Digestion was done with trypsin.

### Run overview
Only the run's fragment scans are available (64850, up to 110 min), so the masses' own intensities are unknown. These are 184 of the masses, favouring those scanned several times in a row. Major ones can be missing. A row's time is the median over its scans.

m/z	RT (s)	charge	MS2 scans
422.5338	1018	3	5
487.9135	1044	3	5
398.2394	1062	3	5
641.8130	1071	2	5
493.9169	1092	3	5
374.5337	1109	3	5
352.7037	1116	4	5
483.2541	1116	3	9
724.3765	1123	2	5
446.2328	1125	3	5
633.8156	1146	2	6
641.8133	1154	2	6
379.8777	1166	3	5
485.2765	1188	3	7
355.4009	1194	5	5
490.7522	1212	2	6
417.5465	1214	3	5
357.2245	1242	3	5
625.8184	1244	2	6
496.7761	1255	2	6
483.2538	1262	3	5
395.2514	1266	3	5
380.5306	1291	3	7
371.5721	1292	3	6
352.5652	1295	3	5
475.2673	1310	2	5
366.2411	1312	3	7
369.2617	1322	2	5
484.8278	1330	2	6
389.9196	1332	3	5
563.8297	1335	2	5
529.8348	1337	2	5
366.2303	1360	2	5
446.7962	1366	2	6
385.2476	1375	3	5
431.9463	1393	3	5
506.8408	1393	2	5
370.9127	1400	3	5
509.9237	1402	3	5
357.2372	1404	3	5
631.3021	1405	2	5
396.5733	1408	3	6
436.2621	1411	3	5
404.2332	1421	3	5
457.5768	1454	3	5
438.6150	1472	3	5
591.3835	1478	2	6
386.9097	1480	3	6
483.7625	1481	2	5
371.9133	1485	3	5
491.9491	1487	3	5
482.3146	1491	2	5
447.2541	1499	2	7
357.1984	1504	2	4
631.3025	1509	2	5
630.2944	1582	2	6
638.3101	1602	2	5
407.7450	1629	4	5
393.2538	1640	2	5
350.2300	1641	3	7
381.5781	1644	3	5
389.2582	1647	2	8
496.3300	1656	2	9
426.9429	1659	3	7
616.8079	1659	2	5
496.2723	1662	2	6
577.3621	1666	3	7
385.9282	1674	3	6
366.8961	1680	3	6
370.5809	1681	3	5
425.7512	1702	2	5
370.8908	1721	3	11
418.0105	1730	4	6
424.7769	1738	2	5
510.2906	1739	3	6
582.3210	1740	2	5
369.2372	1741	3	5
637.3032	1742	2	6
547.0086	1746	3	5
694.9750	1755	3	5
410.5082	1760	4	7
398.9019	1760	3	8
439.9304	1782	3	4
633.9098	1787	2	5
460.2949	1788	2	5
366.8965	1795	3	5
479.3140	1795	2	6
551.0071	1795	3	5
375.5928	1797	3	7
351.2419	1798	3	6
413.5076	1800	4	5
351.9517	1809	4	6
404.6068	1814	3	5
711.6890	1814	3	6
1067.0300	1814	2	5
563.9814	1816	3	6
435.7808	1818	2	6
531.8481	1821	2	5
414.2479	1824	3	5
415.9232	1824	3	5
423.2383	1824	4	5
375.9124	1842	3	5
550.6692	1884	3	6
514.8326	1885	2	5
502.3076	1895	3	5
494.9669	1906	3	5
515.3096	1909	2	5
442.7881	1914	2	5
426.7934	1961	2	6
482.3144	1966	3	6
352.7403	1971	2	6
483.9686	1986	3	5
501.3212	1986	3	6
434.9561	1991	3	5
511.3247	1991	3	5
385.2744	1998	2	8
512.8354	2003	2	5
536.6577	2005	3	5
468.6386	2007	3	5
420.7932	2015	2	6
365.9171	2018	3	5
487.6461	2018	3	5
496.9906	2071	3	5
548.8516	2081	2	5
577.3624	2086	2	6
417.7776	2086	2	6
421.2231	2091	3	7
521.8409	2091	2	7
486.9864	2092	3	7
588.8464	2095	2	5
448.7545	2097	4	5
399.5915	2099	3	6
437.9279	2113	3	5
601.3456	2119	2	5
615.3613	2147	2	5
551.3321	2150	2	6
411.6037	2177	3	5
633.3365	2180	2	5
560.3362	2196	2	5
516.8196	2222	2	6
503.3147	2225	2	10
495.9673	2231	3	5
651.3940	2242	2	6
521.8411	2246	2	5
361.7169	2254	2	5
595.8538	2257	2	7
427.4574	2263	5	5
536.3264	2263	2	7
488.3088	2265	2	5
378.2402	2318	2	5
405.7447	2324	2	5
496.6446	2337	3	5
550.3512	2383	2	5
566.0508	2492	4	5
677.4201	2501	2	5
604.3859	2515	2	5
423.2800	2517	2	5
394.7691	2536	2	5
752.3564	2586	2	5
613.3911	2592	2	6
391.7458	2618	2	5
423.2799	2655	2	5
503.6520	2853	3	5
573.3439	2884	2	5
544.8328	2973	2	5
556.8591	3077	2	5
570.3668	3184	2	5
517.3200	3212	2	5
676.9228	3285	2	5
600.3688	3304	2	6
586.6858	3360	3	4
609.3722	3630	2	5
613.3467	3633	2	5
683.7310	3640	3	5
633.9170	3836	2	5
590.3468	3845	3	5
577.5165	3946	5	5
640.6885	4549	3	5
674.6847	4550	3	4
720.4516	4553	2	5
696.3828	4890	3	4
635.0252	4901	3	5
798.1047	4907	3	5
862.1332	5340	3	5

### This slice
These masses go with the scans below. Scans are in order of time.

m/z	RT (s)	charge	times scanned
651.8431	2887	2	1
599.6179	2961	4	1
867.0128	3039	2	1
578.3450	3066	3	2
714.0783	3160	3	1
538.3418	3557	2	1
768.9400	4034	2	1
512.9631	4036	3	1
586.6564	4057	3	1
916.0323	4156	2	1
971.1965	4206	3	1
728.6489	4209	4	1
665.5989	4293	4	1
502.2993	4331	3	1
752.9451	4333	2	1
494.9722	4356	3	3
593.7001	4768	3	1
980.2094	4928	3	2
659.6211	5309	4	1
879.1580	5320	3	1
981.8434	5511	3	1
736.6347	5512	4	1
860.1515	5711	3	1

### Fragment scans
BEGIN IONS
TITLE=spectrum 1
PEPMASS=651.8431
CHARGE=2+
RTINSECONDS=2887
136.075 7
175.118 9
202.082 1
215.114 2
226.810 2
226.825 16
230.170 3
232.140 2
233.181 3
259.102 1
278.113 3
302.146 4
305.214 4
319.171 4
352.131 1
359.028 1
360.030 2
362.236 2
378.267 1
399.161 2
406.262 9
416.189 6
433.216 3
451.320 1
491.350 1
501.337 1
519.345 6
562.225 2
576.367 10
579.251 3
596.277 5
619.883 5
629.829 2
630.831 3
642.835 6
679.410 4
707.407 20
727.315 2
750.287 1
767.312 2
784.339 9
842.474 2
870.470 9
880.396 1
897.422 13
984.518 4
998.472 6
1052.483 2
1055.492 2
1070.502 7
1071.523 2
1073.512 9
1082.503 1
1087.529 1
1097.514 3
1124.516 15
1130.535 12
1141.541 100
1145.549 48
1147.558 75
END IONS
Call: [TMTpro]-TLGMYNSGR
Estimated confidence: 99%
Other contenders: none in contention
Assigned peaks: 136.075 [imm Y], 175.118 [y1], 215.114 [y2-17], 232.140 [y2], 259.102 [int(NSG)], 302.146 [y3-17], 305.214 [cleaved tag], 319.171 [y3], 352.131 [int(GMY)], 378.267 [a1], 406.262 [b1], 416.189 [y4-17], 433.216 [y4], 491.350 [a2], 501.337 [b2-18], 519.345 [b2], 576.367 [b3], 579.251 [y5-17], 596.277 [y5], 642.835 [precursor-18(2+)], 679.410 [a4], 707.407 [b4], 727.315 [y6], 767.312 [y7-17], 784.339 [y7], 842.474 [a5], 870.470 [b5], 880.396 [y8-17], 897.422 [y8], 984.518 [b6]

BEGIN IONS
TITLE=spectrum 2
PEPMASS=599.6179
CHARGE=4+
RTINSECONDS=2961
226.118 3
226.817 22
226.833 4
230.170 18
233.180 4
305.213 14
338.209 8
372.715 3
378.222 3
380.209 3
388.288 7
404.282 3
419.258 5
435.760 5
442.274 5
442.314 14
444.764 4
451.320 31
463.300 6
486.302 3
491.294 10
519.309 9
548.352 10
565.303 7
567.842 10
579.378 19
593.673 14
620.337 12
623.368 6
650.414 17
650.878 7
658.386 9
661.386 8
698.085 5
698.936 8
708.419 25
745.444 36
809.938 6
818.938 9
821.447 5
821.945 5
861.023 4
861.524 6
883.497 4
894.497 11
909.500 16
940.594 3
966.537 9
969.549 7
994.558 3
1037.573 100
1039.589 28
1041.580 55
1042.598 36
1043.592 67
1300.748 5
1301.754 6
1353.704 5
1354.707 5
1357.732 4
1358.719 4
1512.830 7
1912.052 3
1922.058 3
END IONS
Call: [TMTpro]-VDRPQVTVTPDK[TMTpro]K[TMTpro]
Estimated confidence: 99%
Other contenders: none in contention
Assigned peaks: 305.213 [cleaved tag], 338.209 [b3(2+)], 378.222 [b4-17(2+)], 404.282 [b1], 442.314 [y2(2+)], 451.320 [y1], 491.294 [b6-18(2+)], 519.309 [b2], 548.352 [y4(2+)], 650.878 [b9(2+)], 658.386 [b3-17], 698.936 [y7(2+)], 861.023 [y10(2+)], 861.524 [y10(2+) M+1], 883.497 [b5-17], 1300.748 [b9], 1301.754 [b9 M+1], 1512.830 [b11]

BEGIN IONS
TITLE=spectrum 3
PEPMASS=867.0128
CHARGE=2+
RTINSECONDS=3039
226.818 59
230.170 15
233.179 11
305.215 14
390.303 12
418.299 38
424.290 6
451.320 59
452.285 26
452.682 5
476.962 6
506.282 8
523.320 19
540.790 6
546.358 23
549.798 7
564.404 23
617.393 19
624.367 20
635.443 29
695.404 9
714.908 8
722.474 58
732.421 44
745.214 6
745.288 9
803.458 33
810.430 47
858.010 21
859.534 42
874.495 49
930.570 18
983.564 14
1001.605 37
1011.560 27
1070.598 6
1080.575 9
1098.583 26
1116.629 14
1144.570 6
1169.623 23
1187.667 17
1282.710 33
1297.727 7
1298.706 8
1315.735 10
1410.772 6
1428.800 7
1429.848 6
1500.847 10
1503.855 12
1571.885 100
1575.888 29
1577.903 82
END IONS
Call: [TMTpro]-LQADAAHSALK[TMTpro]
Estimated confidence: 99%
Other contenders: none in contention
Assigned peaks: 305.215 [cleaved tag], 390.303 [a1], 418.299 [b1], 451.320 [y1], 506.282 [b7(2+)], 540.790 [b8-18(2+)], 546.358 [b2], 549.798 [b8(2+)], 564.404 [y2], 617.393 [b3], 635.443 [y3], 722.474 [y4], 732.421 [b4], 803.458 [b5], 858.010 [precursor-18(2+)], 859.534 [y5], 874.495 [b6], 930.570 [y6], 983.564 [a7], 1001.605 [y7], 1011.560 [b7], 1070.598 [a8], 1080.575 [b8-18], 1098.583 [b8], 1116.629 [y8], 1169.623 [b9], 1187.667 [y9], 1282.710 [b10], 1297.727 [y10-18], 1298.706 [y10-17], 1315.735 [y10]

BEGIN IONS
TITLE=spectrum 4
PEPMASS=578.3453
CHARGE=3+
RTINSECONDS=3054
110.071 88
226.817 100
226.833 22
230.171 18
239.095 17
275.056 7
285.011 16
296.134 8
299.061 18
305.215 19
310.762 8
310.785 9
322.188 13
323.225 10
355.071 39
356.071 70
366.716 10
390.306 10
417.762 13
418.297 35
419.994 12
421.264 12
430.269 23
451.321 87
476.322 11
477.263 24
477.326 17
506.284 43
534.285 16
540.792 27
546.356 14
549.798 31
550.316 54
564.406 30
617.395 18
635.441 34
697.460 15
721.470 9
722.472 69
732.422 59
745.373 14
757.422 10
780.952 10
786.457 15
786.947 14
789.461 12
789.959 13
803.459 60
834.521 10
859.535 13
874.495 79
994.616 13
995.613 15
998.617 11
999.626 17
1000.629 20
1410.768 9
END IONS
The same neutral mass as scan 3, at another charge and at about the same time. The peaks in common include that scan's b6, b7(2+), b8(2+), y1, y2, y3, y4 and y5.
Call: [TMTpro]-LQADAAHSALK[TMTpro]
Estimated confidence: 99%
Other contenders: none in contention
Assigned peaks: 110.071 [imm H], 296.134 [int(AHS)], 305.215 [cleaved tag], 390.306 [a1], 418.297 [b1], 421.264 [y5-18(2+)], 430.269 [y5(2+)], 451.321 [y1], 506.284 [b7(2+)], 540.792 [b8-18(2+)], 546.356 [b2], 549.798 [b8(2+)], 564.406 [y2], 617.395 [b3], 635.441 [y3], 722.472 [y4], 732.422 [b4], 803.459 [b5], 859.535 [y5], 874.495 [b6]

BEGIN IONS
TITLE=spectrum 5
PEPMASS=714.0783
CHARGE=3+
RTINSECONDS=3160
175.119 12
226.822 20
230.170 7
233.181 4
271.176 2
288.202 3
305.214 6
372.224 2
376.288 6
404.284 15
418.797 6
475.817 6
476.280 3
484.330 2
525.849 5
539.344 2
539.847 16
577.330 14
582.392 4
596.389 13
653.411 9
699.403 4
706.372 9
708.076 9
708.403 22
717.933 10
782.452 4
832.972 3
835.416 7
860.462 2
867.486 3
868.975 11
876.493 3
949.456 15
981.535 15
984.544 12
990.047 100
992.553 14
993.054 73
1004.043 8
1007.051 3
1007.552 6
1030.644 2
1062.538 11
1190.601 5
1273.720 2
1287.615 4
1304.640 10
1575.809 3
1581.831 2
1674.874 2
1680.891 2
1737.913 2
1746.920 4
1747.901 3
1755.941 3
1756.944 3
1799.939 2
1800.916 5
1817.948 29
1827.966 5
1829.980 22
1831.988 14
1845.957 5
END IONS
Call: [TMTpro]-VK[TMTpro]NQLNEETSTLR
Estimated confidence: 99%
Other contenders: none in contention
Assigned peaks: 175.119 [y1], 271.176 [y2-17], 288.202 [y2], 305.214 [cleaved tag], 372.224 [y3-17], 376.288 [a1], 404.284 [b1], 418.797 [b2(2+)], 475.817 [b3(2+)], 476.280 [y4], 539.847 [b4(2+)], 577.330 [y5], 596.389 [b5(2+)], 653.411 [b6(2+)], 706.372 [y6], 708.076 [precursor-18(3+)], 708.403 [precursor-17(3+)], 717.933 [b7(2+)], 782.452 [b8(2+)], 832.972 [b9(2+)], 835.416 [y7], 860.462 [y12-17(2+)], 867.486 [b10-18(2+)], 868.975 [y12(2+)], 876.493 [b10(2+)], 949.456 [y8], 1062.538 [y9], 1190.601 [y10], 1287.615 [y11-17], 1304.640 [y11]

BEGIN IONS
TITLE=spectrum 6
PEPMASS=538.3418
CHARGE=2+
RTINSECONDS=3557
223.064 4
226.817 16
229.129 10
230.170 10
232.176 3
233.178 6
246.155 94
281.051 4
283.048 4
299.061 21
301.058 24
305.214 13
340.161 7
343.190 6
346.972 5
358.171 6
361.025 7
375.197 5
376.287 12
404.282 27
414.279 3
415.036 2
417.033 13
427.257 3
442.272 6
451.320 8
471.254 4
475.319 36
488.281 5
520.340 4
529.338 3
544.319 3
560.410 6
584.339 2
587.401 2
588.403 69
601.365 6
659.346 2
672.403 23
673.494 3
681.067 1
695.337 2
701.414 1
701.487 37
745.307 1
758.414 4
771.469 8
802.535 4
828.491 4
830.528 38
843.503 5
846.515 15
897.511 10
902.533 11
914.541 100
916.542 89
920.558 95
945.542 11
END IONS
Call: [TMTpro]-VALIEAR
Estimated confidence: 99%
Other contenders: none in contention
Assigned peaks: 229.129 [y2-17], 246.155 [y2], 305.214 [cleaved tag], 358.171 [y3-17], 375.197 [y3], 376.287 [a1], 404.282 [b1], 427.257 [int(ALIE)], 471.254 [y4-17], 475.319 [b2], 488.281 [y4], 529.338 [precursor-18(2+)], 560.410 [a3], 584.339 [y5-17], 588.403 [b3], 601.365 [y5], 672.403 [y6], 673.494 [a4], 701.487 [b4], 802.535 [a5], 830.528 [b5]

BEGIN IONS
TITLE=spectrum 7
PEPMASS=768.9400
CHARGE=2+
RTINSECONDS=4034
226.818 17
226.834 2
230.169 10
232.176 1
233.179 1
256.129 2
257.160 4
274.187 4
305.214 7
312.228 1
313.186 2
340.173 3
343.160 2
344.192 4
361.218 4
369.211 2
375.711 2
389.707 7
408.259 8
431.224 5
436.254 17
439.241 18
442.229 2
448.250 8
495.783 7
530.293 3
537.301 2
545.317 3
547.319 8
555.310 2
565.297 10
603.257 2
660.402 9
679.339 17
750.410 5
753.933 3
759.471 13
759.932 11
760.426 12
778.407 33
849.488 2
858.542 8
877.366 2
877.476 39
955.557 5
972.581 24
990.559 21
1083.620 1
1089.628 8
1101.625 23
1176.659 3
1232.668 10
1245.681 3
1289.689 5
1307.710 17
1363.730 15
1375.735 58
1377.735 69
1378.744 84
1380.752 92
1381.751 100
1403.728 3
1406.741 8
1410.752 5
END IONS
Call: [TMTpro]-MENVVIVSSVR
Estimated confidence: 99%
Other contenders: none in contention
Assigned peaks: 257.160 [y2-17], 274.187 [y2], 305.214 [cleaved tag], 312.228 [int(VVI)], 313.186 [int(NVV)], 343.160 [int(ENV)], 344.192 [y3-17], 361.218 [y3], 408.259 [a1], 431.224 [y4-17], 436.254 [b1], 442.229 [int(ENVV)], 448.250 [y4], 530.293 [y5-17], 537.301 [a2], 547.319 [y5], 565.297 [b2], 660.402 [y6], 679.339 [b3], 750.410 [a4], 759.471 [y7], 759.932 [precursor-18(2+)], 760.426 [precursor-17(2+)], 778.407 [b4], 858.542 [y8], 877.476 [b5], 955.557 [y9-17], 972.581 [y9], 990.559 [b6], 1083.620 [y10-18], 1089.628 [b7], 1101.625 [y10], 1176.659 [b8], 1245.681 [b9-18]

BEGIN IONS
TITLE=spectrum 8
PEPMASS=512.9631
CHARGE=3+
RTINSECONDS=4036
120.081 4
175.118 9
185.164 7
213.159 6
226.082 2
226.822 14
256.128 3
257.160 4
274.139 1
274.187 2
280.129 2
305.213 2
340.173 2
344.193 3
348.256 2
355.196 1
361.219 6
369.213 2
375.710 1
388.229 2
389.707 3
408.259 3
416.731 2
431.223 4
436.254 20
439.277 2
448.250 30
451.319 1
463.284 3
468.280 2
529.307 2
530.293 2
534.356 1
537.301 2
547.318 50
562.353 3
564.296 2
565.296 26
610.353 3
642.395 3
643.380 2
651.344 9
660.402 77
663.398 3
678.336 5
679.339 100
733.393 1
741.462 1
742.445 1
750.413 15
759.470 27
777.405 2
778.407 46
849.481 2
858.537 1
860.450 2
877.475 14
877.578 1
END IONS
Same neutral mass as scan 7, in a different charge state and at about the same time. Shared peaks include that scan's b5, y2, y3, y4, y5, y6, y7 and y8.
Call: [TMTpro]-MENVVIVSSVR
Estimated confidence: 99%
Other contenders: none in contention
Assigned peaks: 175.118 [y1], 185.164 [int(VI-28)], 213.159 [int(VI)], 256.128 [int(VSS-18)], 257.160 [y2-17], 274.139 [int(VSS)], 274.187 [y2], 305.213 [cleaved tag], 344.193 [y3-17], 361.219 [y3], 408.259 [a1], 431.223 [y4-17], 436.254 [b1], 448.250 [y4], 529.307 [y5-18], 530.293 [y5-17], 537.301 [a2], 547.318 [y5], 565.296 [b2], 642.395 [y6-18], 643.380 [y6-17], 651.344 [a3], 660.402 [y6], 679.339 [b3], 741.462 [y7-18], 742.445 [y7-17], 750.413 [a4], 759.470 [y7], 778.407 [b4], 849.481 [a5], 858.537 [y8], 860.450 [b5-17], 877.475 [b5]

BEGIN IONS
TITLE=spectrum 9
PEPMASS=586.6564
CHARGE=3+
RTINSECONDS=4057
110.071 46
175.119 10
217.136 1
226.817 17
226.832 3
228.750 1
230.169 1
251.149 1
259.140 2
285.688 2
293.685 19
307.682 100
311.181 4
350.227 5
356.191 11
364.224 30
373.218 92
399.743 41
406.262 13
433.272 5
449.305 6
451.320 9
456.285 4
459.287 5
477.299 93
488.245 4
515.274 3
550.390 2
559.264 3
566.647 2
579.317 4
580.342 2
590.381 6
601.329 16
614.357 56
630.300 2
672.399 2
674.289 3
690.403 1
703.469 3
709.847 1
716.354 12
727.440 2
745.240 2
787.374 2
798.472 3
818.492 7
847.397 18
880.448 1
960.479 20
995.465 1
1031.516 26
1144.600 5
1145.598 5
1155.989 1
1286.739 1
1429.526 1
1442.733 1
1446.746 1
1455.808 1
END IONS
Call: [TMTpro]-TAHIALMDIDPTR
Estimated confidence: 99%
Other contenders: none in contention
Assigned peaks: 110.071 [imm H], 175.119 [y1], 251.149 [int(HI)], 259.140 [y2-17], 307.682 [b3(2+)], 356.191 [y3-17], 364.224 [b4(2+)], 373.218 [y3], 399.743 [b5(2+)], 406.262 [b1], 449.305 [a2], 456.285 [b6(2+)], 459.287 [b2-18], 477.299 [b2], 488.245 [y4], 579.317 [b8(2+)], 601.329 [y5], 614.357 [b3], 716.354 [y6], 727.440 [b4], 798.472 [b5], 847.397 [y7], 960.479 [y8], 1031.516 [y9], 1144.600 [y10], 1145.598 [y10 M+1]

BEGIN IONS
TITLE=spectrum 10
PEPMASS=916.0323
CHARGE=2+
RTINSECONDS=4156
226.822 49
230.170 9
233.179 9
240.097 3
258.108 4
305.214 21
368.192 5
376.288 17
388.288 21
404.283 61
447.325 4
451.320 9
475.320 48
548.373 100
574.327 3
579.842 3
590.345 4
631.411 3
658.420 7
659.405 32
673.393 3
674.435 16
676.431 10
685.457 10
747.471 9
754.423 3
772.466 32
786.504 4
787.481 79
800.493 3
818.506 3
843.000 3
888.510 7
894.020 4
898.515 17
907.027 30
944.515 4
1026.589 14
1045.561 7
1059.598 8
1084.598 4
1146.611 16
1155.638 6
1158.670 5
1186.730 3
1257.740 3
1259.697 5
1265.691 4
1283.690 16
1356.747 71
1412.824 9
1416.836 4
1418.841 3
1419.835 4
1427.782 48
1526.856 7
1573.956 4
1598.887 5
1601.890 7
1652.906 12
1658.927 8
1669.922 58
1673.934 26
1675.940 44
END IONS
Call: [TMTpro]-VAPITTGDVVLQSAR
Estimated confidence: 99%
Other contenders: none in contention
Assigned peaks: 305.214 [cleaved tag], 376.288 [a1], 404.283 [b1], 447.325 [a2], 475.320 [b2], 574.327 [y5], 673.393 [y6], 685.457 [b4], 772.466 [y7], 786.504 [b5], 907.027 [precursor-18(2+)], 944.515 [y9], 1045.561 [y10], 1059.598 [b8], 1146.611 [y11], 1158.670 [b9], 1257.740 [b10], 1259.697 [y12], 1356.747 [y13], 1427.782 [y14]

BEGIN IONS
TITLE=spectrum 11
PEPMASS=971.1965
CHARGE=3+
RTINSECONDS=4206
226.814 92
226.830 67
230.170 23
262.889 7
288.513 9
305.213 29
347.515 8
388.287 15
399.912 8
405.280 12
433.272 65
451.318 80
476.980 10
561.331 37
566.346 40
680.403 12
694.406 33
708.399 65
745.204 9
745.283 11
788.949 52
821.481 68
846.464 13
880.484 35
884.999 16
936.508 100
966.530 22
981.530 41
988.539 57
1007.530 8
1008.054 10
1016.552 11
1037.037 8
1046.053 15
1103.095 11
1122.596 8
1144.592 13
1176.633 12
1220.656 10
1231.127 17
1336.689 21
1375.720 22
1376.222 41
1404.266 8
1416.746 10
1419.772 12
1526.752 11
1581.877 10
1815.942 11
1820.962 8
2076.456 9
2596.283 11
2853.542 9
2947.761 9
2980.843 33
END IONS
Call: [TMTpro]-QQFLN[Deamidated]GQVDK[TMTpro]YTWQDK[TMTpro]
Estimated confidence: 99%
Other contenders: none in contention
Assigned peaks: 305.213 [cleaved tag], 405.280 [a1], 433.272 [b1], 451.318 [y1], 561.331 [b2], 566.346 [y2], 680.403 [a3], 694.406 [y3], 708.399 [b3], 788.949 [y7(2+)], 821.481 [b4], 846.464 [y8(2+)], 880.484 [y4], 936.508 [b5], 981.530 [y5], 988.539 [y11(2+)], 1016.552 [b12(2+)], 1037.037 [y12-18(2+)], 1046.053 [y12(2+)], 1144.592 [y6], 1220.656 [b8], 1231.127 [b15(2+)]

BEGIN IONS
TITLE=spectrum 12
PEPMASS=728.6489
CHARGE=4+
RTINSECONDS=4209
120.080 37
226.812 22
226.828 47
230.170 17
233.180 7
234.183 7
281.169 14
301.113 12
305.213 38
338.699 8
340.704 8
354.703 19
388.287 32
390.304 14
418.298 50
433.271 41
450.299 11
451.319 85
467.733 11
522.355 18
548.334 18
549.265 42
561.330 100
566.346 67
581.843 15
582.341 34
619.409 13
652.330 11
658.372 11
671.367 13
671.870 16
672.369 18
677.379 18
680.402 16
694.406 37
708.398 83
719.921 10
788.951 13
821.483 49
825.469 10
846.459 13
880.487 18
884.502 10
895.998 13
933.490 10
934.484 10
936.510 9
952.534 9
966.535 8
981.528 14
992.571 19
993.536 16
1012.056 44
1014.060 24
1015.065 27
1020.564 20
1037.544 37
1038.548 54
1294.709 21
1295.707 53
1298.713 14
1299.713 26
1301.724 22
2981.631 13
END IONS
Same neutral mass as scan 11, in a different charge state and at about the same time. Recurring here: that scan's b5, y1, y2, y3, y4, y5, y7(2+) and y8(2+).
Call: [TMTpro]-QQFLN[Deamidated]GQVDK[TMTpro]YTWQDK[TMTpro]
Estimated confidence: 99%
Other contenders: none in contention
Assigned peaks: 120.080 [imm F], 301.113 [int(N[Deamidated]GQ)], 305.213 [cleaved tag], 338.699 [y3-18(2+)], 433.271 [b1], 451.319 [y1], 548.334 [y2-18], 561.330 [b2], 566.346 [y2], 677.379 [y3-17], 680.402 [a3], 694.406 [y3], 708.398 [b3], 788.951 [y7(2+)], 821.483 [b4], 846.459 [y8(2+)], 880.487 [y4], 884.502 [b10(2+)], 895.998 [y9(2+)], 936.510 [b5], 981.528 [y5], 993.536 [b6], 1037.544 [y12-17(2+)]

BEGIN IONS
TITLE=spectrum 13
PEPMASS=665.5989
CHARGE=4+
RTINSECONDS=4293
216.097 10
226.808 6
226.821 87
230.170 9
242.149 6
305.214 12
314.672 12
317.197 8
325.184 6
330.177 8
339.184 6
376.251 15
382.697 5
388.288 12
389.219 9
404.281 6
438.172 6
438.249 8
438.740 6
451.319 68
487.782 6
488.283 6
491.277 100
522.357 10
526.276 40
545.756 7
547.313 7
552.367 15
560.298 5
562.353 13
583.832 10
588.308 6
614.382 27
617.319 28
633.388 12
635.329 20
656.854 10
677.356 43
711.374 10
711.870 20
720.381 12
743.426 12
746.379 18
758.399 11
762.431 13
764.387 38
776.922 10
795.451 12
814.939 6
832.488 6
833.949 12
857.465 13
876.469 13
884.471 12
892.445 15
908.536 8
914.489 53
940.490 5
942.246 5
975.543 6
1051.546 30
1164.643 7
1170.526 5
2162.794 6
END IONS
Call: [TMTpro]-ADWSQTNIQFLHGNEYK[TMTpro]
Estimated confidence: 99%
Other contenders: none in contention
Assigned peaks: 216.097 [int(SQ)], 242.149 [int(IQ)], 305.214 [cleaved tag], 376.251 [b1], 389.219 [int(IQF)], 438.172 [int(HGNE)], 451.319 [y1], 491.277 [b2], 526.276 [y6(2+)], 614.382 [y2], 677.356 [b3], 711.374 [y9-18(2+)], 711.870 [y9-17(2+)], 720.381 [y9(2+)], 743.426 [y3], 746.379 [b4-18], 764.387 [b4], 776.922 [y10(2+)], 833.949 [y11(2+)], 857.465 [y4], 884.471 [y12(2+)], 892.445 [b5], 914.489 [y5], 1051.546 [y6]

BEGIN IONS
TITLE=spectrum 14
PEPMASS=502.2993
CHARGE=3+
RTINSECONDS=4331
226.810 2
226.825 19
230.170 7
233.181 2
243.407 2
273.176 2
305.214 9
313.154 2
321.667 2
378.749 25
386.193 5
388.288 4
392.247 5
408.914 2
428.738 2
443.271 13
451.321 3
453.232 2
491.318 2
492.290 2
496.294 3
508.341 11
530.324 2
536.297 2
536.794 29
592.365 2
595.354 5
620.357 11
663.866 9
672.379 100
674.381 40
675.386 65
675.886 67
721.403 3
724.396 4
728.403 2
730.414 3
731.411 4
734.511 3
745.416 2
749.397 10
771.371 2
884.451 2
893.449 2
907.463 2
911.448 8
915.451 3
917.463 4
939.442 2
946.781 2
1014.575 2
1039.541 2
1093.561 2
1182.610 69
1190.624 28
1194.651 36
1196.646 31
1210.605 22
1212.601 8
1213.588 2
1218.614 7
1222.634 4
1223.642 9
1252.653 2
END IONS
Call: [TMTpro]-SVEEILGK[TMTpro], carrying a sodium ion in place of a proton (+21.982 Da) at an undetermined site
Estimated confidence: 40%
Other contenders: none in contention
Assigned peaks: 305.214 [cleaved tag], 392.247 [b1], 443.271 [y5(2+)], 451.321 [y1], 491.318 [b2], 496.294 [precursor-18(3+)], 508.341 [y2], 592.365 [a3], 620.357 [b3], 734.511 [y4], 771.371 [b4], 1014.575 [y6]

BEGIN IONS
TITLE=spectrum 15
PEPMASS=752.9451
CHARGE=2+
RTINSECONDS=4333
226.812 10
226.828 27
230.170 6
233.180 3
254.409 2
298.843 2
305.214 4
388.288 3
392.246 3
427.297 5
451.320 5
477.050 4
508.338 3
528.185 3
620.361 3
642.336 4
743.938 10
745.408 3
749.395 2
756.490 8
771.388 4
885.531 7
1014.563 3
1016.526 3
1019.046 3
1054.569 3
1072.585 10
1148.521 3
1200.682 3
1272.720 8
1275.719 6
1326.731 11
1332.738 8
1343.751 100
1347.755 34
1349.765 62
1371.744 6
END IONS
Call: [TMTpro]-SVEEILGK[TMTpro] plus a sodium ion in place of a proton (+21.982 Da), site not determined
Estimated confidence: 40%
Other contenders: none in contention
Assigned peaks: 305.214 [cleaved tag], 392.246 [b1], 451.320 [y1], 508.338 [y2], 620.361 [b3], 743.938 [precursor-18(2+)], 771.388 [b4], 885.531 [y5], 1014.563 [y6], 1054.569 [b7]

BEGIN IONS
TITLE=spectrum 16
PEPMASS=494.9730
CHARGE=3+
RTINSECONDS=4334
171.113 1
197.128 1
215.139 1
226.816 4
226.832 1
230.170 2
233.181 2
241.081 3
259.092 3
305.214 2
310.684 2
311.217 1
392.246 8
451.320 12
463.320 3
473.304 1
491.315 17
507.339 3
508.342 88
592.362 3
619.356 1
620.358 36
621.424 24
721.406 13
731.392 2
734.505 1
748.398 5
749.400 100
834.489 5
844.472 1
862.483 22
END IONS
Call: [TMTpro]-SVEEILGK[TMTpro]
Estimated confidence: 99%
Other contenders: none in contention
Assigned peaks: 171.113 [int(LG)], 241.081 [int(EE-18)], 259.092 [int(EE)], 305.214 [cleaved tag], 311.217 [y3(2+)], 392.246 [b1], 451.320 [y1], 463.320 [a2], 473.304 [b2-18], 491.315 [b2], 508.342 [y2], 592.362 [a3], 620.358 [b3], 621.424 [y3], 721.406 [a4], 731.392 [b4-18], 734.505 [y4], 749.400 [b4], 834.489 [a5], 844.472 [b5-18], 862.483 [b5]

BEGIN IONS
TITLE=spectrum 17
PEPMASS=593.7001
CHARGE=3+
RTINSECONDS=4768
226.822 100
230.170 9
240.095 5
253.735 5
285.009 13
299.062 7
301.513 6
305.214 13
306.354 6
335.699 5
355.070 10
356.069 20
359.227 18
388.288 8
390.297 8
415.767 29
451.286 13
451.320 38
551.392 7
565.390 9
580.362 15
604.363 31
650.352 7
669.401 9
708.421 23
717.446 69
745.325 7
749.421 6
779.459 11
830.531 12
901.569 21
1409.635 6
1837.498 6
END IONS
Call: [TMTpro]-Q[Deamidated]VAILAVAGAEK[TMTpro]
Estimated confidence: 95%
Other contenders: none in contention
Assigned peaks: 305.214 [cleaved tag], 451.320 [y1], 580.362 [y2], 604.363 [b3], 708.421 [y4], 717.446 [b4], 779.459 [y5], 830.531 [b5], 901.569 [b6]

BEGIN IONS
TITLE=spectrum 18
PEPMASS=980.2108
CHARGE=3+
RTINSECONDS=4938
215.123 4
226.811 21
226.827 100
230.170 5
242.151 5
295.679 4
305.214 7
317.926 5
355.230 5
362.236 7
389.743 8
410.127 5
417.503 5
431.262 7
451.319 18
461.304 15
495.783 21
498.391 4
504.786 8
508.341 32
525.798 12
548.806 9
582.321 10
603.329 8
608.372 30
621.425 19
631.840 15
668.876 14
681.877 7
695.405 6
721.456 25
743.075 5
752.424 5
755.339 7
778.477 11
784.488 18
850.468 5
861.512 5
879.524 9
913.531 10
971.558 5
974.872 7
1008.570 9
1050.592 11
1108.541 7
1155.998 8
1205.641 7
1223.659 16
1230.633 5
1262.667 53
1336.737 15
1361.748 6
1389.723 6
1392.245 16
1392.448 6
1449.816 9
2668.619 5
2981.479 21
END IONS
Call: [TMTpro]-GVFIGTESQIIQVPDHEYLGK[TMTpro]
Estimated confidence: 99%
Other contenders: none in contention
Assigned peaks: 242.151 [int(QI)], 305.214 [cleaved tag], 362.236 [b1], 451.319 [y1], 461.304 [b2], 508.341 [y2], 525.798 [y6(2+)], 608.372 [b3], 621.425 [y3], 631.840 [y8(2+)], 721.456 [b4], 755.339 [int(PDHEYL)], 778.477 [b5], 784.488 [y4], 861.512 [b6-18], 879.524 [b6], 913.531 [y5], 1008.570 [b7], 1050.592 [y6], 1205.641 [b9-18], 1223.659 [b9], 1262.667 [y8], 1336.737 [b10], 1361.748 [y9], 1449.816 [b11]

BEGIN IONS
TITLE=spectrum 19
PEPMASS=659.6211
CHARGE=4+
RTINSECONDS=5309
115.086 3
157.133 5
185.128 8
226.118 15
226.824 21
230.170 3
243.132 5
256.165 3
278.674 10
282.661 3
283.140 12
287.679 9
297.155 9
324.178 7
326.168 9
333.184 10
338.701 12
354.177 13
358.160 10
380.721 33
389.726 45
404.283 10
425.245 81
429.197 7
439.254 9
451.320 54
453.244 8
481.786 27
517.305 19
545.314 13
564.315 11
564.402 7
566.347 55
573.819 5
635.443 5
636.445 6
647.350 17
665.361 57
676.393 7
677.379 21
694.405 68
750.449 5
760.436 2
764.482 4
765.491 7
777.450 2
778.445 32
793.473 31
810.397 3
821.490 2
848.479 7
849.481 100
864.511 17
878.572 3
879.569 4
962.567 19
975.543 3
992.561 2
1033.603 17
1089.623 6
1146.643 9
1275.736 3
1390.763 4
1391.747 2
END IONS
Call: [TMTpro]-VC[Carbamidomethyl]TLALALEDVGPQAVQDK[TMTpro]
Estimated confidence: 99%
Other contenders: none in contention
Assigned peaks: 157.133 [int(LA-28)], 185.128 [int(LA)], 226.118 [int(PQ)], 243.132 [int(LE)], 256.165 [int(ALA)], 283.140 [int(GPQ)], 297.155 [int(PQA)], 338.701 [y3-18(2+)], 354.177 [int(GPQA)], 358.160 [int(LED)], 404.283 [b1], 429.197 [int(ALED)], 451.320 [y1], 545.314 [y7(2+)], 564.315 [b2], 566.347 [y2], 573.819 [y8(2+)], 647.350 [b3-18], 665.361 [b3], 676.393 [y3-18], 677.379 [y3-17], 694.405 [y3], 750.449 [a4], 760.436 [b4-18], 778.445 [b4], 793.473 [y4], 821.490 [a5], 849.481 [b5], 864.511 [y5], 962.567 [b6], 975.543 [y6-17], 992.561 [y6], 1033.603 [b7], 1089.623 [y7], 1146.643 [y8], 1275.736 [b9], 1390.763 [b10]

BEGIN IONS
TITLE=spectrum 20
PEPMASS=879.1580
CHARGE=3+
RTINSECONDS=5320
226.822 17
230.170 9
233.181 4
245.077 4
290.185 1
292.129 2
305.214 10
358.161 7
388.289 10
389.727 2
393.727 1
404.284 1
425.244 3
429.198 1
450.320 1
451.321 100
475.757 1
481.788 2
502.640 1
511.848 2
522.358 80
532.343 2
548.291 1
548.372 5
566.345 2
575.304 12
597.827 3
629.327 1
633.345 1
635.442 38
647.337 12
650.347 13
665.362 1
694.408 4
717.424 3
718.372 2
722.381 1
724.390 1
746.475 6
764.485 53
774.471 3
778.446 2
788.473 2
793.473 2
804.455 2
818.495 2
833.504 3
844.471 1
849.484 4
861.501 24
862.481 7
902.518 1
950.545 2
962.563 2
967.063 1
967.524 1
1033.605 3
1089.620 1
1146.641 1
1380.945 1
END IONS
The same neutral mass as scan 19, at another charge and at about the same time. Shared peaks include that scan's b6, b7, y1, y2, y3, y4, y7 and y8.
Call: [TMTpro]-VC[Carbamidomethyl]TLALALEDVGPQAVQDK[TMTpro]
Estimated confidence: 99%
Other contenders: none in contention
Assigned peaks: 305.214 [cleaved tag], 358.161 [int(LED)], 404.284 [b1], 429.198 [int(ALED)], 451.321 [y1], 566.345 [y2], 665.362 [b3], 694.408 [y3], 778.446 [b4], 793.473 [y4], 849.484 [b5], 962.563 [b6], 1033.605 [b7], 1089.620 [y7], 1146.641 [y8]

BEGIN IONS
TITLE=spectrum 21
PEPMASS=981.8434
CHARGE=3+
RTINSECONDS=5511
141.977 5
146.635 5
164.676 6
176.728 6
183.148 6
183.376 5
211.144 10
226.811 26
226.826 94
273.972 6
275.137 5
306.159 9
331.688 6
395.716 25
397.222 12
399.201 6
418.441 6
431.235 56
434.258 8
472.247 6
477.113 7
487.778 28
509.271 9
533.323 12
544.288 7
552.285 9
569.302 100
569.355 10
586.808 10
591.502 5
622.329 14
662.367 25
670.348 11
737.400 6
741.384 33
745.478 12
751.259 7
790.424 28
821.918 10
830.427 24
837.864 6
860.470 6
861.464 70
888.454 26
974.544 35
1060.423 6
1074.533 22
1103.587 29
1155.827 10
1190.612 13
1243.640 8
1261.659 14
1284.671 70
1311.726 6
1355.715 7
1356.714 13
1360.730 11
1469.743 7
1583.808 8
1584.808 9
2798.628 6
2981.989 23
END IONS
Call: [TMTpro]-EVEQALESAVNNAPIWFATPPAER
Estimated confidence: 99%
Other contenders: none in contention
Assigned peaks: 183.148 [int(PI-28)], 211.144 [int(PI)], 397.222 [int(PIW)], 434.258 [b1], 472.247 [y4], 533.323 [b2], 544.288 [int(PIWF)], 552.285 [y5-17], 569.302 [y5], 662.367 [b3], 670.348 [y6], 741.384 [y7], 790.424 [b4], 861.464 [b5], 888.454 [y8], 974.544 [b6], 1074.533 [y9], 1103.587 [b7], 1190.612 [b8], 1243.640 [b9-18], 1261.659 [b9], 1284.671 [y11], 1355.715 [y12], 1360.730 [b10], 1469.743 [y13], 1583.808 [y14], 1584.808 [y14 M+1]

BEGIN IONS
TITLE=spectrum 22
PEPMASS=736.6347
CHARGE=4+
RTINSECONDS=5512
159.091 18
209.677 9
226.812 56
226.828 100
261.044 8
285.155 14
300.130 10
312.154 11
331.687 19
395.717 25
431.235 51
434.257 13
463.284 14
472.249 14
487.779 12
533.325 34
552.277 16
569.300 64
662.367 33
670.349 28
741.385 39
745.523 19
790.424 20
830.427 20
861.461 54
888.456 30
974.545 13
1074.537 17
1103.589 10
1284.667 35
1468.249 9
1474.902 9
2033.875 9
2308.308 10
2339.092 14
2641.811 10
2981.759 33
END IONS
The same neutral mass as scan 21, at another charge and at about the same time. Recurring here: scan 21's b7, y4, y5, y6, y7, y8, y9 and y11.
Call: [TMTpro]-EVEQALESAVNNAPIWFATPPAER
Estimated confidence: 99%
Other contenders: none in contention
Assigned peaks: 159.091 [imm W], 285.155 [y5(2+)], 300.130 [int(NNA)], 434.257 [b1], 472.249 [y4], 533.325 [b2], 552.277 [y5-17], 569.300 [y5], 662.367 [b3], 670.349 [y6], 741.385 [y7], 790.424 [b4], 861.461 [b5], 888.456 [y8], 974.545 [b6], 1074.537 [y9], 1103.589 [b7], 1284.667 [y11]

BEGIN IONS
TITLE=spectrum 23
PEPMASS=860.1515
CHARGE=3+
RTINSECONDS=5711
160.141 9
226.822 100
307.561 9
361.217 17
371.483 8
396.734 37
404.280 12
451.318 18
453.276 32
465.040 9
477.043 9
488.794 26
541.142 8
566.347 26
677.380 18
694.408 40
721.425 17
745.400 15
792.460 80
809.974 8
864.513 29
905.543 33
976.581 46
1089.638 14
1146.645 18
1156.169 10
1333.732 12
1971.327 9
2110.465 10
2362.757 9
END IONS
Compared with scan 20, the neutral mass is about 57.02 Da lighter. Recurring here: that scan's b1, y1, y2, y3, y7 and y8. Moved by the same mass: scan 20's b4 to 721.425, b5 to 792.460, b6 to 905.543, b7 to 976.581.
Call: [TMTpro]-VCTLALALEDVGPQAVQDK[TMTpro]
Estimated confidence: 99%
Other contenders: none in contention
Assigned peaks: 404.280 [b1], 451.318 [y1], 566.347 [y2], 677.380 [y3-17], 694.408 [y3], 721.425 [b4], 745.400 [y11(2+)], 792.460 [b5], 864.513 [y5], 905.543 [b6], 976.581 [b7], 1089.638 [y7], 1146.645 [y8], 1333.732 [b10]

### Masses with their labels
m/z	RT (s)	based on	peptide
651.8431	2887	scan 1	[TMTpro]-TLGMYNSGR
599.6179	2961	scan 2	[TMTpro]-VDRPQVTVTPDK[TMTpro]K[TMTpro]
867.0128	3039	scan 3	[TMTpro]-LQADAAHSALK[TMTpro]
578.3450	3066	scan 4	[TMTpro]-LQADAAHSALK[TMTpro]
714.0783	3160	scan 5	[TMTpro]-VK[TMTpro]NQLNEETSTLR
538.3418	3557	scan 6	[TMTpro]-VALIEAR
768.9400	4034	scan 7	[TMTpro]-MENVVIVSSVR
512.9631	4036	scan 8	[TMTpro]-MENVVIVSSVR
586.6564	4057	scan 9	[TMTpro]-TAHIALMDIDPTR
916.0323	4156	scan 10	[TMTpro]-VAPITTGDVVLQSAR
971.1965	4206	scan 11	[TMTpro]-QQFLN[Deamidated]GQVDK[TMTpro]YTWQDK[TMTpro]
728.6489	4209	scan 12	[TMTpro]-QQFLN[Deamidated]GQVDK[TMTpro]YTWQDK[TMTpro]
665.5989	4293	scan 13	[TMTpro]-ADWSQTNIQFLHGNEYK[TMTpro]
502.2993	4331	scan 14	[TMTpro]-SVEEILGK[TMTpro], carrying a sodium ion in place of a proton (+21.982 Da) at an undetermined site (only a guess)
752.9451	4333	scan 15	[TMTpro]-SVEEILGK[TMTpro] + a sodium ion in place of a proton (+21.982 Da) (site open) (only a guess)
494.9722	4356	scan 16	[TMTpro]-SVEEILGK[TMTpro]
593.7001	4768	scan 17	[TMTpro]-Q[Deamidated]VAILAVAGAEK[TMTpro]
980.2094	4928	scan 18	[TMTpro]-GVFIGTESQIIQVPDHEYLGK[TMTpro]
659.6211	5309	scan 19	[TMTpro]-VC[Carbamidomethyl]TLALALEDVGPQAVQDK[TMTpro]
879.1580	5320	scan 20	[TMTpro]-VC[Carbamidomethyl]TLALALEDVGPQAVQDK[TMTpro]
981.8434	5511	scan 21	[TMTpro]-EVEQALESAVNNAPIWFATPPAER
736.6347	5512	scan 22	[TMTpro]-EVEQALESAVNNAPIWFATPPAER
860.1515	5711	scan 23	[TMTpro]-VCTLALALEDVGPQAVQDK[TMTpro]